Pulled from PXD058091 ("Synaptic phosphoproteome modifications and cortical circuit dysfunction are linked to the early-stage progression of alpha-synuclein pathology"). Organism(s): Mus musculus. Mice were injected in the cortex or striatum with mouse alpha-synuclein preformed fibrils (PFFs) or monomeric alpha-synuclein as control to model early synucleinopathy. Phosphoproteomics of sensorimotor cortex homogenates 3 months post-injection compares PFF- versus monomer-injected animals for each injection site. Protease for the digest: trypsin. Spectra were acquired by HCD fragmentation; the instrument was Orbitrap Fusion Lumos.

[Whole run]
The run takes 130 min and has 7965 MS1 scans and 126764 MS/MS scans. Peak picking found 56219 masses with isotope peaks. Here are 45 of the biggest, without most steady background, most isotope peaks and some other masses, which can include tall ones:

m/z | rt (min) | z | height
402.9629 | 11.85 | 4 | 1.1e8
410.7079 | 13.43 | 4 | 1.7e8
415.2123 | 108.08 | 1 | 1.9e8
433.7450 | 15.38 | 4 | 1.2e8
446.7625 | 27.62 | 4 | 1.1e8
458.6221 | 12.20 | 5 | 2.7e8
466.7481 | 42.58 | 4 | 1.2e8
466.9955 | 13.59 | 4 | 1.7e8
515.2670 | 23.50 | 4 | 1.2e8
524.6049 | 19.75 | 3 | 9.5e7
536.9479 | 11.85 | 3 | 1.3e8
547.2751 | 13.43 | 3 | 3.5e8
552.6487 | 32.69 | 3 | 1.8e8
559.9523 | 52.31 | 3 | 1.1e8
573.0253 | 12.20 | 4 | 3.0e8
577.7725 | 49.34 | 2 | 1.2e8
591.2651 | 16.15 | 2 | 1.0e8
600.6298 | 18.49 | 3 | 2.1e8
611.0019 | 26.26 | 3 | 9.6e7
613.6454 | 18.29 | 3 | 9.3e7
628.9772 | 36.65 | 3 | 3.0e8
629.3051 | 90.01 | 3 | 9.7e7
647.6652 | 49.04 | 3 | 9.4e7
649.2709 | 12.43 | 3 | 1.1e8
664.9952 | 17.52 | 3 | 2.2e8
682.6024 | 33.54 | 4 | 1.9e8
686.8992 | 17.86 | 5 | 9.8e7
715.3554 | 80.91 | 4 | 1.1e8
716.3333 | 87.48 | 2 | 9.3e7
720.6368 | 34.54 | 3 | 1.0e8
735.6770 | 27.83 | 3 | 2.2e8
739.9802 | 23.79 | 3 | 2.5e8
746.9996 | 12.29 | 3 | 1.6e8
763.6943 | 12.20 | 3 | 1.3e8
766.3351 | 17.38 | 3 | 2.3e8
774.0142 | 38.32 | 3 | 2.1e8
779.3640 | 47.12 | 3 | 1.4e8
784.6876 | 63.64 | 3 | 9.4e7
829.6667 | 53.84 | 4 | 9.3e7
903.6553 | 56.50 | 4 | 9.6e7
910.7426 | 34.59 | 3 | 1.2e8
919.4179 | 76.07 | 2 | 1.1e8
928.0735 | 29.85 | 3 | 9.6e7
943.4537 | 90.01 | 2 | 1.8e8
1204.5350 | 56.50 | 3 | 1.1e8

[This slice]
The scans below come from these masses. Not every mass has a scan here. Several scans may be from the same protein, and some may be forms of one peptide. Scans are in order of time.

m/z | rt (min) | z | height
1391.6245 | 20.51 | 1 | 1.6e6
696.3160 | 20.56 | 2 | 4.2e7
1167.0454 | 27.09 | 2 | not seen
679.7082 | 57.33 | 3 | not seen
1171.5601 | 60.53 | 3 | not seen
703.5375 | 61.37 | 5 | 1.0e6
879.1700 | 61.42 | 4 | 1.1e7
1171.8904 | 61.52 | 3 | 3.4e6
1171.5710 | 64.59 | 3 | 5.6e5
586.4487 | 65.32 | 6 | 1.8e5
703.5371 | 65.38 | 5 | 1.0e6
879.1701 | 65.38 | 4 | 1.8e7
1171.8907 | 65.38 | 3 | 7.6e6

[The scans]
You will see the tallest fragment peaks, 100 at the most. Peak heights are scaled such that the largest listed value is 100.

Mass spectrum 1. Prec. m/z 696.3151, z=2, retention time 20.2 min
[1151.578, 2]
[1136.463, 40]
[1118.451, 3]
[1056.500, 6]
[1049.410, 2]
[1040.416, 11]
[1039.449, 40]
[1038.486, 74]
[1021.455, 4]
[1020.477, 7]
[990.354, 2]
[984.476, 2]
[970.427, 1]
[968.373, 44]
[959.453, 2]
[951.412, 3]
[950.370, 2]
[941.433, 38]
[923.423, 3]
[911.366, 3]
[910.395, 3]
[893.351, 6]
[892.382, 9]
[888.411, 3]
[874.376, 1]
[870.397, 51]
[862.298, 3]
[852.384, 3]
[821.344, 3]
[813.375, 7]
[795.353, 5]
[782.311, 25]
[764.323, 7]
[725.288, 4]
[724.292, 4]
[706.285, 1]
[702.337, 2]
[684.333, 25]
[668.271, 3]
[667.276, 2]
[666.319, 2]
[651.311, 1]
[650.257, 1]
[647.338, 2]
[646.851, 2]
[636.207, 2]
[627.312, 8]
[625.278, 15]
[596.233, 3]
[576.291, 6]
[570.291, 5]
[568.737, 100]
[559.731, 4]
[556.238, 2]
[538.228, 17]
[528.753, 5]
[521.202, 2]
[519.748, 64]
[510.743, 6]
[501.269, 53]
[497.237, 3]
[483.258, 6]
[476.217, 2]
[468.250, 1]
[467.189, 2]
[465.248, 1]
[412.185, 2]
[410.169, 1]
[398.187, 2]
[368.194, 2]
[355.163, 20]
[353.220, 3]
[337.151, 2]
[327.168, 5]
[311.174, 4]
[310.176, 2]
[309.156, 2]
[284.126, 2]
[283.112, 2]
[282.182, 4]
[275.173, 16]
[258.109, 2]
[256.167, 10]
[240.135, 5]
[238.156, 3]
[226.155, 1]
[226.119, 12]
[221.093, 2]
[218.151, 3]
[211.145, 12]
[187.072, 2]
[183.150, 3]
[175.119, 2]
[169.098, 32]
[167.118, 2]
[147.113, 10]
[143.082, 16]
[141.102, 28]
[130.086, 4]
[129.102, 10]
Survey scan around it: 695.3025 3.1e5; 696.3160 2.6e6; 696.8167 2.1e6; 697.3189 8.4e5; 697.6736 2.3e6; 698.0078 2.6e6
Peak annotations: y1 +K 147.113 | y2 +A 218.151 | y3 +G 275.173 | y5 +PE 501.269 | y6 +S[Phospho] 668.271 | y7 +G 725.288 | y8 +G 782.311 | y10 +GE 968.373 | y12 +PA 1136.463 | y12++ 568.737 | y13++ +L 625.278 | b2 +AA 143.082 | b3 +L 256.167 | b4 +P 353.220 | y1-H2O 129.102 | y1-NH3 130.086 | y5-H2O 483.258 | y6-H3PO4 570.291 | y6-H2O 650.257 | y7-H3PO4 627.312 | y8-H3PO4 684.333 | y9-H3PO4 813.375 | y9-H2O 893.351 | y10-H3PO4 870.397 | y10-H2O 950.370 | y11-H3PO4 941.433 | y12-H3PO4 1038.486 | y12-H2O 1118.451 | y12-H3PO4++ 519.748 | y12-H2O++ 559.731 | y13-H3PO4 1151.578 | y13-H3PO4++ 576.291 | b3-H2O 238.156 | int. PA-CO 141.102 | int. PA 169.098 | int. LP-CO 183.150 | int. GE 187.072 | int. LP 211.145 | int. PAG 226.119 | int. AGE 258.109 | int. ALP 282.182 | int. PEG 284.126 | int. PAGE 355.163 | int. PAGEG 412.185
Peptide call: AALPAGEGGS[Phospho]PEGAK
Assignment confidence: 99%
From: Amphiphysin (Amph, Q7TQF7)

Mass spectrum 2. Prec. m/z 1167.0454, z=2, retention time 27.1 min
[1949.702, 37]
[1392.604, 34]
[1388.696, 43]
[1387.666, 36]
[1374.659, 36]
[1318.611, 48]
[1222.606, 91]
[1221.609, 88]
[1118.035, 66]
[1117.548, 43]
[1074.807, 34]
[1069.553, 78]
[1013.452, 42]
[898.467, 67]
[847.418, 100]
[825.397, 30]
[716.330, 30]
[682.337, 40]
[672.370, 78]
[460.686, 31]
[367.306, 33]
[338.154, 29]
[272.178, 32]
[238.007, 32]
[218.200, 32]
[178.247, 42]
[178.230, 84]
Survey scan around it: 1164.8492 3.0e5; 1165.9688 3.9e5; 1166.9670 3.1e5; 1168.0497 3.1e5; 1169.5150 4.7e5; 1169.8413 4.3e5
Peak annotations: y7 672.370 | y9 +PE 898.467 | y12 +PPE 1221.609 | b8 847.418 | y14-H3PO4 1387.666 | precursor-H3PO4++ 1117.548 | y12 M+1 1222.606
Peptide call: TSNSVEKTPS[Phospho]PPEPEPAGTAQK at M+1
Assignment confidence: 60%
Runners-up: none of these (40%)
From: Breast carcinoma-amplified sequence 1 homolog (Bcas1, Q80YN3), if the peptide is right

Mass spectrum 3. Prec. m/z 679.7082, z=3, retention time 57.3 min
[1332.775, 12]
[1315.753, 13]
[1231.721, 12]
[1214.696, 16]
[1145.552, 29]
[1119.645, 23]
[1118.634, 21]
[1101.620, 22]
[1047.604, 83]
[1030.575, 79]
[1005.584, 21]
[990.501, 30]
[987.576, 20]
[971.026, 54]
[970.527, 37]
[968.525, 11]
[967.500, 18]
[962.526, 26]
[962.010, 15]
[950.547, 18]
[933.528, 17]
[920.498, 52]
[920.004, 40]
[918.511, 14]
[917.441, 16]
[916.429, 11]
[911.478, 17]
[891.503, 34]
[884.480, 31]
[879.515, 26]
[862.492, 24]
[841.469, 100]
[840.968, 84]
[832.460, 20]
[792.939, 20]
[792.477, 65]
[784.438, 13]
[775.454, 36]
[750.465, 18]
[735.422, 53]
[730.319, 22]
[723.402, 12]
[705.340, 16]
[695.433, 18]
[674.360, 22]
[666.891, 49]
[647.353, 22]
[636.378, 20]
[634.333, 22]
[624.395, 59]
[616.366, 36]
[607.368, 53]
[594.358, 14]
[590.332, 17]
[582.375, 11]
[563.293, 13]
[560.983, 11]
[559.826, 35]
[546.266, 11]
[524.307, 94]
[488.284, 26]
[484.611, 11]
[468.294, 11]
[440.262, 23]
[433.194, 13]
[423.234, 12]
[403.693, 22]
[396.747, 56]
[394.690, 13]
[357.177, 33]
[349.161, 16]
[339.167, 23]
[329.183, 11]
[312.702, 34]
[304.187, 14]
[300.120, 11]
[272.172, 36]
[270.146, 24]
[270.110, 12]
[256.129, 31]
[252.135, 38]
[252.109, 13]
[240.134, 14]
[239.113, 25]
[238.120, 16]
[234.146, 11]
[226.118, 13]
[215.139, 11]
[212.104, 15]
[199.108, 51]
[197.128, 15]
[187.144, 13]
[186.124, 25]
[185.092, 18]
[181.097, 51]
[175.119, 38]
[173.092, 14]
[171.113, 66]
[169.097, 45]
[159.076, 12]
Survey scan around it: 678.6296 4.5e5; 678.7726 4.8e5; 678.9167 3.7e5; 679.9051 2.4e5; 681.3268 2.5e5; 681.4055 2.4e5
Peak annotations: y1 +R 175.119 | y2 +P 272.172 | y5 +PVR 624.395 | y5++ 312.702 | y6 +A 695.433 | y7 +P 792.477 | y7++ 396.747 | y8 +S 879.515 | y8++ 440.262 | y9 +A 950.547 | y10 +P 1047.604 | y10++ 524.307 | y11 +A 1118.634 | y11++ 559.826 | y12 +L 1231.721 | y12++ 616.366 | y13 +T 1332.775 | y13++ 666.891 | y14++ +H 735.422 | y16++ +PN 840.968 | y17++ +S 884.480 | y18++ +A 920.004 | y19++ +T 970.527 | y19+++ 647.353 | b2 +PT 199.108 | b3 +A 270.146 | b4 +S 357.177 | b8++ 403.693 | b10 +LA 990.501 | y5-NH3 607.368 | y5-NH3++ 304.187 | y7-NH3 775.454 | y8-NH3 862.492 | y9-NH3 933.528 | y10-NH3 1030.575 | y11-NH3 1101.620 | y12-NH3 1214.696 | y13-NH3 1315.753 | y16-NH3++ 832.460 | y19-NH3++ 962.010 | b2-H2O 181.097 | b3-H2O 252.135 | b4-H2O 339.167 | b8-H2O++ 394.690 | a2 171.113 | a4 329.183 | int. AS 159.076 | int. AP 169.097 | int. TA 173.092 | int. SP 185.092 | int. TL-CO 187.144 | int. PV 197.128 | int. PN 212.104 | int. TL 215.139 | int. ASP-H2O 238.120 | int. HT 239.113 | int. APA 240.134 | int. NH 252.109 | int. ASP 256.129 | int. PNH 349.161 | int. HTLA 423.234 | int. PNHTL 563.293 | int. PNHTLA 634.333 | y16++ M+1 841.469 | y18++ M+1 920.498 | y19++ M+1 971.026 | y11 M+1 1119.645
Peptide call: PTASPNHTLAPASPAPVRPR
Assignment confidence: 99%
From: Amphiphysin (Amph, Q7TQF7)

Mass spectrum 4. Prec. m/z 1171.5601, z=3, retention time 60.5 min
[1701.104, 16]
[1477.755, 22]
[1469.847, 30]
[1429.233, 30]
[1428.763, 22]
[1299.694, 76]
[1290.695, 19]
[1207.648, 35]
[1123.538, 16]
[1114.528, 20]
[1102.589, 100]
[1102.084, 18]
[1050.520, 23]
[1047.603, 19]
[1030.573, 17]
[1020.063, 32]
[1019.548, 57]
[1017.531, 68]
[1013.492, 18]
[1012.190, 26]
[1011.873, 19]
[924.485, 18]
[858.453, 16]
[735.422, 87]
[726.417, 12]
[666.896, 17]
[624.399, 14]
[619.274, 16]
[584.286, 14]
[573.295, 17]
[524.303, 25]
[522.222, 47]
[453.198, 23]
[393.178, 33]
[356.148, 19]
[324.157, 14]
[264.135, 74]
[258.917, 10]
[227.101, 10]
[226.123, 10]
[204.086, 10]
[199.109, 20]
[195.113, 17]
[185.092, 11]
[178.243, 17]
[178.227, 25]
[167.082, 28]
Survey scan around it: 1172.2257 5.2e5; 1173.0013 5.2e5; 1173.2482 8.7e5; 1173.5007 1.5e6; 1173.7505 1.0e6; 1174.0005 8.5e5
Peak annotations: y5 624.399 | y10 1047.603 | y10++ 524.303 | y13++ +TLA 666.896 | y14 +H 1469.847 | y14++ 735.422 | y17++ +S[Phospho]PN 924.485 | y23++ 1207.648 | y25++ +SP 1299.694 | b2 +TP 199.109 | y10-NH3 1030.573 | y14-H2O++ 726.417 | y20-NH3++ 1050.520 | y22-H3PO4++ 1102.084 | b11-H3PO4 1114.528 | int. PPE 324.157 | int. PEE 356.148 | int. PPEE 453.198
Peptide call: TPS[Phospho]PPEEPSPLPSPTAS[Phospho]PNHTLAPASPAPVRPR
Assignment confidence: 20%
Runners-up: TPS[Phospho]PPEEPSPLPS[Phospho]PTASPNHTLAPASPAPVRPR (10%); TPSPPEEPS[Phospho]PLPSPTAS[Phospho]PNHTLAPASPAPVRPR (10%); TPSPPEEPS[Phospho]PLPS[Phospho]PTASPNHTLAPASPAPVRPR (5%); none of these (55%)
From: Amphiphysin (Amph, Q7TQF7), if the peptide is right

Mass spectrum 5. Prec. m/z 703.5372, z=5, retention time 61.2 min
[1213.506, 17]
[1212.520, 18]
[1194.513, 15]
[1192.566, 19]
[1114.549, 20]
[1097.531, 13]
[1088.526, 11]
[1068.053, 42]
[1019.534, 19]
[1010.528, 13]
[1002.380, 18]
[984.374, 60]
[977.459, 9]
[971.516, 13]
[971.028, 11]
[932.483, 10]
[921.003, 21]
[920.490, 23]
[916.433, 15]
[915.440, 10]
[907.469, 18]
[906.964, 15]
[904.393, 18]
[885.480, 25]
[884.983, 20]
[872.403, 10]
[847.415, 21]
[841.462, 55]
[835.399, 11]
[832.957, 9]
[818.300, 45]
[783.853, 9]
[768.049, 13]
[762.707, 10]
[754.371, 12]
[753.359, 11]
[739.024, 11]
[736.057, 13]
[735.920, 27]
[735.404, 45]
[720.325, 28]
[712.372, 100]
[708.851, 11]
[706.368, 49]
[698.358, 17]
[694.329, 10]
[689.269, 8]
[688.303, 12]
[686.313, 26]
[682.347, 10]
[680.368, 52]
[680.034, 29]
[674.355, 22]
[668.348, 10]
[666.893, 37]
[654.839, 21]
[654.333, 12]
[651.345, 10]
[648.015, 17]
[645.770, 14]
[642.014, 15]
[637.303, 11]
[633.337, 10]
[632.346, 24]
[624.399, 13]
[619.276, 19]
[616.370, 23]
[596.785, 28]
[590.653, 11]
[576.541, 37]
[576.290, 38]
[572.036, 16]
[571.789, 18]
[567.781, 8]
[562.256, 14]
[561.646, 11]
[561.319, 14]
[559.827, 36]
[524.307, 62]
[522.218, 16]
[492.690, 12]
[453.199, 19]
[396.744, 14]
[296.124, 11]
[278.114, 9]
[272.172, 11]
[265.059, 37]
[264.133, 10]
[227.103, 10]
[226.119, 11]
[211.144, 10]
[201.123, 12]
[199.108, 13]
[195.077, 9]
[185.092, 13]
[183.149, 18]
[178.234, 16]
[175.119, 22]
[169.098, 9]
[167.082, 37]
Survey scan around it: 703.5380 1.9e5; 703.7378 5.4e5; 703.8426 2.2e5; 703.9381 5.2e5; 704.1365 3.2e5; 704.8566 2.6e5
Relative to scan 3, the neutral mass is about 1476.55 Da heavier. Recurring here: scan 3's y1, y2, y5, y7++, y10++, y11++, y12++ and y13++.
Peak annotations: y1 +R 175.119 | y2 +P 272.172 | y5 +PVR 624.399 | y7++ +PA 396.744 | y10++ +PAS 524.307 | y11++ +A 559.827 | y12++ +L 616.370 | y13++ +T 666.893 | y16++ +PN[Deamidated]H 841.462 | y16+++ 561.319 | y17++ +S 884.983 | y18++ +A 920.490 | y22+++ 768.049 | b2 +TP 199.108 | b8 835.399 | b9 +S[Phospho] 1002.380 | b11 +PL 1212.520 | y16-NH3++ 832.957 | y20-H3PO4++ 1010.528 | b7-H2O 720.325 | b9-H3PO4 904.393 | b9-H2O 984.374 | b11-H3PO4 1114.549 | b11-H2O 1194.513 | int. PPEE 453.199 | y17++ M+1 885.480
Peptide call: TPSPPEEPS[Phospho]PLPSPT[Phospho]ASPN[Deamidated]HTLAPASPAPVRPR
Assignment confidence: 75%
Runners-up: TPS[Phospho]PPEEPSPLPSPTAS[Phospho]PNHTLAPASPAPVRPR at M+1 (10%); none of these (15%)
From: Amphiphysin (Amph, Q7TQF7)

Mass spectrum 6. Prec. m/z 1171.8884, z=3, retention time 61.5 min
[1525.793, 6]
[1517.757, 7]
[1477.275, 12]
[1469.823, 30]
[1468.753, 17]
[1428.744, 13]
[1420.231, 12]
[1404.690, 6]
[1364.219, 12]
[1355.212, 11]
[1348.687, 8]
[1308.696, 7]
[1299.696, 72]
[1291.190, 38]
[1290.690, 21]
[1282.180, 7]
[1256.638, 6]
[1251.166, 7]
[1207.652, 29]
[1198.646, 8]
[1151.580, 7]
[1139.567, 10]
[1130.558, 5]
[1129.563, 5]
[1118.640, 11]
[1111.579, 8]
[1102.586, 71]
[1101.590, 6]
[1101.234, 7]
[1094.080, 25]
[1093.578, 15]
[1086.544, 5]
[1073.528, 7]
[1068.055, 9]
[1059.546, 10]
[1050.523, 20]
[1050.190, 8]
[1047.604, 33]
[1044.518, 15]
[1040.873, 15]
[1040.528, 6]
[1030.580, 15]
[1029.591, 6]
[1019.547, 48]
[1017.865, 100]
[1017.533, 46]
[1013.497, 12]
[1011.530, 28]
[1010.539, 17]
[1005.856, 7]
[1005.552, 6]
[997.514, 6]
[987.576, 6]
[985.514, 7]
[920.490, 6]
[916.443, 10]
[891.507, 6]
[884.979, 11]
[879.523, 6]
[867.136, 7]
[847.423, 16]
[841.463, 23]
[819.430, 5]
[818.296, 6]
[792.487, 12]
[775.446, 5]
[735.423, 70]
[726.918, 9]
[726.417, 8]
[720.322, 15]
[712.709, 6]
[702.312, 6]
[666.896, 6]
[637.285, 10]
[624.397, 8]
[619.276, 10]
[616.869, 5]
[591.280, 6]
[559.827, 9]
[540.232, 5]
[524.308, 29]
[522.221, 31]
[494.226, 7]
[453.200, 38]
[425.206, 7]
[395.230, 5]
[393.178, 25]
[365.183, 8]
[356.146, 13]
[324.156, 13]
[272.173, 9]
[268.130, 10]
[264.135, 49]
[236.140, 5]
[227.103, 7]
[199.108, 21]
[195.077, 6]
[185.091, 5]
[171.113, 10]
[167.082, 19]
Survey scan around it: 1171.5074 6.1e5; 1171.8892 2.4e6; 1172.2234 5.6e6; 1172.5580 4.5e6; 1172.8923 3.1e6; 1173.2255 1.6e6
Compared with scan 3, the neutral mass is about 1476.54 Da heavier. Recurring here: that scan's y7, y8, y10, y10++, y11, y11++, y13++ and y14++.
Peak annotations: y2 +PR 272.173 | y5 +PVR 624.397 | y7 +PA 792.487 | y8 +S 879.523 | y10 +PA 1047.604 | y10++ 524.308 | y11 +A 1118.640 | y11++ 559.827 | y13++ +TL 666.896 | y14 +H 1469.823 | y14++ 735.423 | y16++ +PN[Deamidated] 841.463 | y17++ +S 884.979 | y18++ +A 920.490 | b2 +TP 199.108 | y10-H2O 1029.591 | y10-NH3 1030.580 | y14-H2O++ 726.417 | y14-NH3++ 726.918 | y20-H3PO4++ 1010.539 | y20-H2O++ 1050.523 | b3-H2O 268.130 | b4-H2O 365.183 | b6-H2O 591.280 | b7-H2O 720.322 | a2 171.113 | int. PPE 324.156 | int. PEE 356.146 | int. PSPL 395.230 | int. PPEE 453.200 | int. PEEPS 540.232 | int. PSPPEE 637.285
Peptide call: TPSPPEEPSPLPS[Phospho]PT[Phospho]ASPN[Deamidated]HTLAPASPAPVRPR
Assignment confidence: 90%
From: Amphiphysin (Amph, Q7TQF7)

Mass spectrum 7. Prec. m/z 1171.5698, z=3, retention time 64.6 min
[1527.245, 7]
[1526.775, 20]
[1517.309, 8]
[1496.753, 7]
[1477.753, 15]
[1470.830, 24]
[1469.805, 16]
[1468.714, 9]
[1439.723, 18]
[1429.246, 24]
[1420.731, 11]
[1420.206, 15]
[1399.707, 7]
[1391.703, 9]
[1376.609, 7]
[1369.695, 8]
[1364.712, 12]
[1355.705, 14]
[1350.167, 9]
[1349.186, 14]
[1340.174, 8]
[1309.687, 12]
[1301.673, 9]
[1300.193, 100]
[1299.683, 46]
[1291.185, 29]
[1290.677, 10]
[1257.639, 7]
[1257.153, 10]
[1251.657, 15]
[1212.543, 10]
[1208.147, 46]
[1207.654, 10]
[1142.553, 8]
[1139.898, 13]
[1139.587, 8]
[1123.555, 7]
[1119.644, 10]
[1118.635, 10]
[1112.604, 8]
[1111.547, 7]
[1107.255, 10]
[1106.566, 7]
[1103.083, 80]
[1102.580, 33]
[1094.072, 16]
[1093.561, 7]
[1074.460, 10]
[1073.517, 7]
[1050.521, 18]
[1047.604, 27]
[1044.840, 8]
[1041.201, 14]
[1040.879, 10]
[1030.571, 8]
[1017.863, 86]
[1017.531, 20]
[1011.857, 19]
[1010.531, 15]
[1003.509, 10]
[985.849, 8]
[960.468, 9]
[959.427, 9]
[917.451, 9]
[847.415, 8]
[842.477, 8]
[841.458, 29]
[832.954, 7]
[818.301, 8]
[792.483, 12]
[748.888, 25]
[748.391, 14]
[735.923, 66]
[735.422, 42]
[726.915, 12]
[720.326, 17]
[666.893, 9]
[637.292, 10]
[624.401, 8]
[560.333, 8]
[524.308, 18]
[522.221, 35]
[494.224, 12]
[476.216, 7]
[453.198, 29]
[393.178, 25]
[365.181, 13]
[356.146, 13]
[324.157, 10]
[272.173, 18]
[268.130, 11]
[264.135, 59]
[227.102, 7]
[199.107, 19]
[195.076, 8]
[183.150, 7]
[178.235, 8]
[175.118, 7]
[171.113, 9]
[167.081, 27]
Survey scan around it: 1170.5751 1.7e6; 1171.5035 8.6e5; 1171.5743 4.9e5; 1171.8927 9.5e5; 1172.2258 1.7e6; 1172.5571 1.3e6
Peak annotations: y1 +R 175.118 | y2 +P 272.173 | y5 +PVR 624.401 | y7 +PA 792.483 | y10 +PAS 1047.604 | y10++ 524.308 | y11 +A 1118.635 | y13++ +TL 666.893 | y14 +H 1469.805 | y14++ 735.422 | y25++ 1299.683 | b2 +TP 199.107 | b7 818.301 | y10-NH3 1030.571 | y14-NH3++ 726.915 | y20-NH3++ 1010.531 | y22-NH3++ 1102.580 | y24-NH3++ 1207.654 | y25-H2O++ 1290.677 | y28-NH3++ 1468.714 | b3-H3PO4 268.130 | b4-H3PO4 365.181 | b7-H3PO4 720.326 | a2 171.113 | int. PPE 324.157 | int. PEE 356.146 | int. PPEE 453.198 | y14++ M+1 735.923 | y22-NH3++ M+1 1103.083 | y11 M+1 1119.644 | y25-H2O++ M+1 1291.185 | y25++ M+1 1300.193
Peptide call: TPS[Phospho]PPEEPS[Phospho]PLPSPTASPNHTLAPASPAPVRPR
Assignment confidence: 35%
Runners-up: TPS[Phospho]PPEEPSPLPS[Phospho]PTASPNHTLAPASPAPVRPR (25%); TPS[Phospho]PPEEPSPLPSPTAS[Phospho]PNHTLAPASPAPVRPR (20%); TPS[Phospho]PPEEPSPLPSPT[Phospho]ASPNHTLAPASPAPVRPR (5%); none of these (15%)
From: Amphiphysin (Amph, Q7TQF7)

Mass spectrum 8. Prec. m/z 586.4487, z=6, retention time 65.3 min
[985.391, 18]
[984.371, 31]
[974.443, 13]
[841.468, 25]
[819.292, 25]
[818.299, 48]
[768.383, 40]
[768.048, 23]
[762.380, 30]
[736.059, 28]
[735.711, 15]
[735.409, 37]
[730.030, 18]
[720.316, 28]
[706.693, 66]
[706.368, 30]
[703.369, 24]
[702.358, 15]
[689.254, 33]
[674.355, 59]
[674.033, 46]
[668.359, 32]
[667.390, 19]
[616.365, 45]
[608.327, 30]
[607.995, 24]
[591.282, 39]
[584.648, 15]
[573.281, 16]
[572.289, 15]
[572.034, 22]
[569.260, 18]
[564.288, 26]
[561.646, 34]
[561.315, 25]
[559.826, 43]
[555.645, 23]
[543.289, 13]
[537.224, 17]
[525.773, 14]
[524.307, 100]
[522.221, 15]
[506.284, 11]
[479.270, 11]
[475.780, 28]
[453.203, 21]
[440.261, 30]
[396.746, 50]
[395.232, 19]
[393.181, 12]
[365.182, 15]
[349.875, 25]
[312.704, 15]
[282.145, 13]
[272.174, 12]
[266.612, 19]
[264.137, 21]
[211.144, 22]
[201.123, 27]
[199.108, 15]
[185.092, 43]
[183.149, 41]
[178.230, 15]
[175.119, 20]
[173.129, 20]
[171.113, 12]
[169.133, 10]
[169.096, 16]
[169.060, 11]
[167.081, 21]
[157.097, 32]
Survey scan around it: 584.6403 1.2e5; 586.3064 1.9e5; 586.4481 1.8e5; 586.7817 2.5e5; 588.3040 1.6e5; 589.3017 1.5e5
The same neutral mass as scan 6, in a different charge state, but 4 min later. A modification may sit on another residue here, which would move the fragments between the two sites. Shared peaks include scan 6's b2, y2, y10++, y11++ and y16++.
Peak annotations: y1 +R 175.119 | y2 +P 272.174 | y5++ +PVR 312.704 | y7++ +PA 396.746 | y8++ +S 440.261 | y9++ +A 475.780 | y10++ +P 524.307 | y10+++ 349.875 | y11++ +A 559.826 | y12++ +L 616.365 | y16++ 841.468 | y16+++ 561.315 | b2 +TP 199.108 | b6 689.254 | b7 +E 818.299 | b4-H3PO4 365.182 | b6-H3PO4 591.282 | b7-H3PO4 720.316 | b9-H3PO4 984.371 | a2 171.113 | int. PSP-H2O 264.137 | int. PSP 282.145 | int. PLPS 395.232 | int. PTASPN[Deamidated] 569.260 | y16+++ M+1 561.646
Peptide call: TPS[Phospho]PPEEPS[Phospho]PLPSPTASPN[Deamidated]HTLAPASPAPVRPR
Assignment confidence: 65%
Runners-up: TPS[Phospho]PPEEPSPLPSPTAS[Phospho]PNHTLAPASPAPVRPR at M+1 (10%); TPS[Phospho]PPEEPSPLPS[Phospho]PTASPNHTLAPASPAPVRPR at M+1 (5%); TPS[Phospho]PPEEPS[Phospho]PLPSPTASPNHTLAPASPAPVRPR at M+1 (5%); none of these (15%)
From: Amphiphysin (Amph, Q7TQF7)

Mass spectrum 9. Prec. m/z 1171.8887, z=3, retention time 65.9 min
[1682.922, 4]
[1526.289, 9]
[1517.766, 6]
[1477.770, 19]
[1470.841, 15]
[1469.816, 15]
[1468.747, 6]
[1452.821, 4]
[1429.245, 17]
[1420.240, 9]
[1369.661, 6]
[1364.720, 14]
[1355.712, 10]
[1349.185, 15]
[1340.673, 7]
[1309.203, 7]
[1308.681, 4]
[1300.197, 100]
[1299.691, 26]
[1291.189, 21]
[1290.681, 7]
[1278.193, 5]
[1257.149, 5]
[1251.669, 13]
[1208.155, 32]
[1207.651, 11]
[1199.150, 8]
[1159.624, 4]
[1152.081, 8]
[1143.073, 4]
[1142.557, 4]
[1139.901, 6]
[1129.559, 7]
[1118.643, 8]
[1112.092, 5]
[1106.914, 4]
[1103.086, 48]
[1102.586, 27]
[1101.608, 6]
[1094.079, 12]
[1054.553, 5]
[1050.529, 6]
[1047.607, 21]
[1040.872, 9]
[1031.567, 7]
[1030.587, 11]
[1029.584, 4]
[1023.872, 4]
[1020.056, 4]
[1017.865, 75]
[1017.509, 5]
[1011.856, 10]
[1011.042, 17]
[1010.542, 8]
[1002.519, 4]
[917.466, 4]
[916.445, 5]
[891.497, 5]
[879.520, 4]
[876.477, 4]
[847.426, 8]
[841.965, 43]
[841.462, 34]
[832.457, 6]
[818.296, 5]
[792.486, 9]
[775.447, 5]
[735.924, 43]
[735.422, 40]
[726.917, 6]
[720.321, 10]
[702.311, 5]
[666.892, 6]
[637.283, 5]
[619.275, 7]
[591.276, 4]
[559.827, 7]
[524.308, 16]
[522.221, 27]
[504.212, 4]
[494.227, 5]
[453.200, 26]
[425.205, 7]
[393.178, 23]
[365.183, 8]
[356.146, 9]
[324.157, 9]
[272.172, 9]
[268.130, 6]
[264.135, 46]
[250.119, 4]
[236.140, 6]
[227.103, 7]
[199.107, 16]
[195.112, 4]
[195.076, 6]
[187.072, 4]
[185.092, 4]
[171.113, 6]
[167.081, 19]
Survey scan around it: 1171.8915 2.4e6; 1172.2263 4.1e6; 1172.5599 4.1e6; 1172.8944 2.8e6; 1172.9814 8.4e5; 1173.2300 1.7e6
Same precursor as scan 6, but 4 min later. The peaks in common include that scan's y8, y10, y10++, y11, y11++, y13++, y14++ and y16++.
Peak annotations: y2 +PR 272.172 | y7 792.486 | y8 +S 879.520 | y10 +PA 1047.607 | y10++ 524.308 | y11 +A 1118.643 | y11++ 559.827 | y13++ +TL 666.892 | y14++ +H 735.422 | y16++ +PN[Deamidated] 841.462 | b2 +TP 199.107 | y10-NH3 1030.587 | y11-NH3 1101.608 | y14-NH3 1452.821 | y16-H2O++ 832.457 | y20-H3PO4++ 1010.542 | y20-H2O++ 1050.529 | y22-H3PO4++ 1142.557 | b3-H2O 268.130 | b4-H2O 365.183 | b6-H2O 591.276 | b7-H2O 720.321 | a2 171.113 | int. PPE 324.157 | int. PEE 356.146 | int. PPEE 453.200 | int. PSPPEE 637.283 | y14++ M+1 735.924 | y16++ M+1 841.965 | y20-H3PO4++ M+1 1011.042
Peptide call: TPSPPEEPSPLPS[Phospho]PT[Phospho]ASPN[Deamidated]HTLAPASPAPVRPR
Assignment confidence: 85%
Runners-up: none of these (15%)
From: Amphiphysin (Amph, Q7TQF7)

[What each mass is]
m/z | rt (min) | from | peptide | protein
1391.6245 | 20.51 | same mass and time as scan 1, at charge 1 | AALPAGEGGS[Phospho]PEGAK | Amph
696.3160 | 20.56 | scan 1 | AALPAGEGGS[Phospho]PEGAK | Amph
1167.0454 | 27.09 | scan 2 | TSNSVEKTPS[Phospho]PPEPEPAGTAQK at M+1 (uncertain) | Bcas1, if the peptide is right
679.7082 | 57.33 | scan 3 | PTASPNHTLAPASPAPVRPR | Amph
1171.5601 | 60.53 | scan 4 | TPS[Phospho]PPEEPSPLPSPTAS[Phospho]PNHTLAPASPAPVRPR (only a guess) | Amph, if the peptide is right
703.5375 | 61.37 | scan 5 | TPSPPEEPS[Phospho]PLPSPT[Phospho]ASPN[Deamidated]HTLAPASPAPVRPR (modification uncertain) | Amph
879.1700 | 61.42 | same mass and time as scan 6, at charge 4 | TPSPPEEPSPLPS[Phospho]PT[Phospho]ASPN[Deamidated]HTLAPASPAPVRPR | Amph
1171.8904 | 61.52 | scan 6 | TPSPPEEPSPLPS[Phospho]PT[Phospho]ASPN[Deamidated]HTLAPASPAPVRPR | Amph
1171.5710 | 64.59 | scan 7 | TPS[Phospho]PPEEPS[Phospho]PLPSPTASPNHTLAPASPAPVRPR (site uncertain) | Amph
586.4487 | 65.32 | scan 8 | TPS[Phospho]PPEEPS[Phospho]PLPSPTASPN[Deamidated]HTLAPASPAPVRPR (modification uncertain) | Amph
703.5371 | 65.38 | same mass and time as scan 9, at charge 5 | TPSPPEEPSPLPS[Phospho]PT[Phospho]ASPN[Deamidated]HTLAPASPAPVRPR | Amph
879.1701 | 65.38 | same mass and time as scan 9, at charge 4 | TPSPPEEPSPLPS[Phospho]PT[Phospho]ASPN[Deamidated]HTLAPASPAPVRPR | Amph
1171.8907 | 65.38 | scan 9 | TPSPPEEPSPLPS[Phospho]PT[Phospho]ASPN[Deamidated]HTLAPASPAPVRPR | Amph

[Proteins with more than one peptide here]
- Scans 1, 3, 5, 6, 7, 8 and 9: 3 peptides of Amphiphysin (Amph, Q7TQF7). These scans cover residues 260-292 and 491-505 of its 686 residues. Scan 4 may belong here too.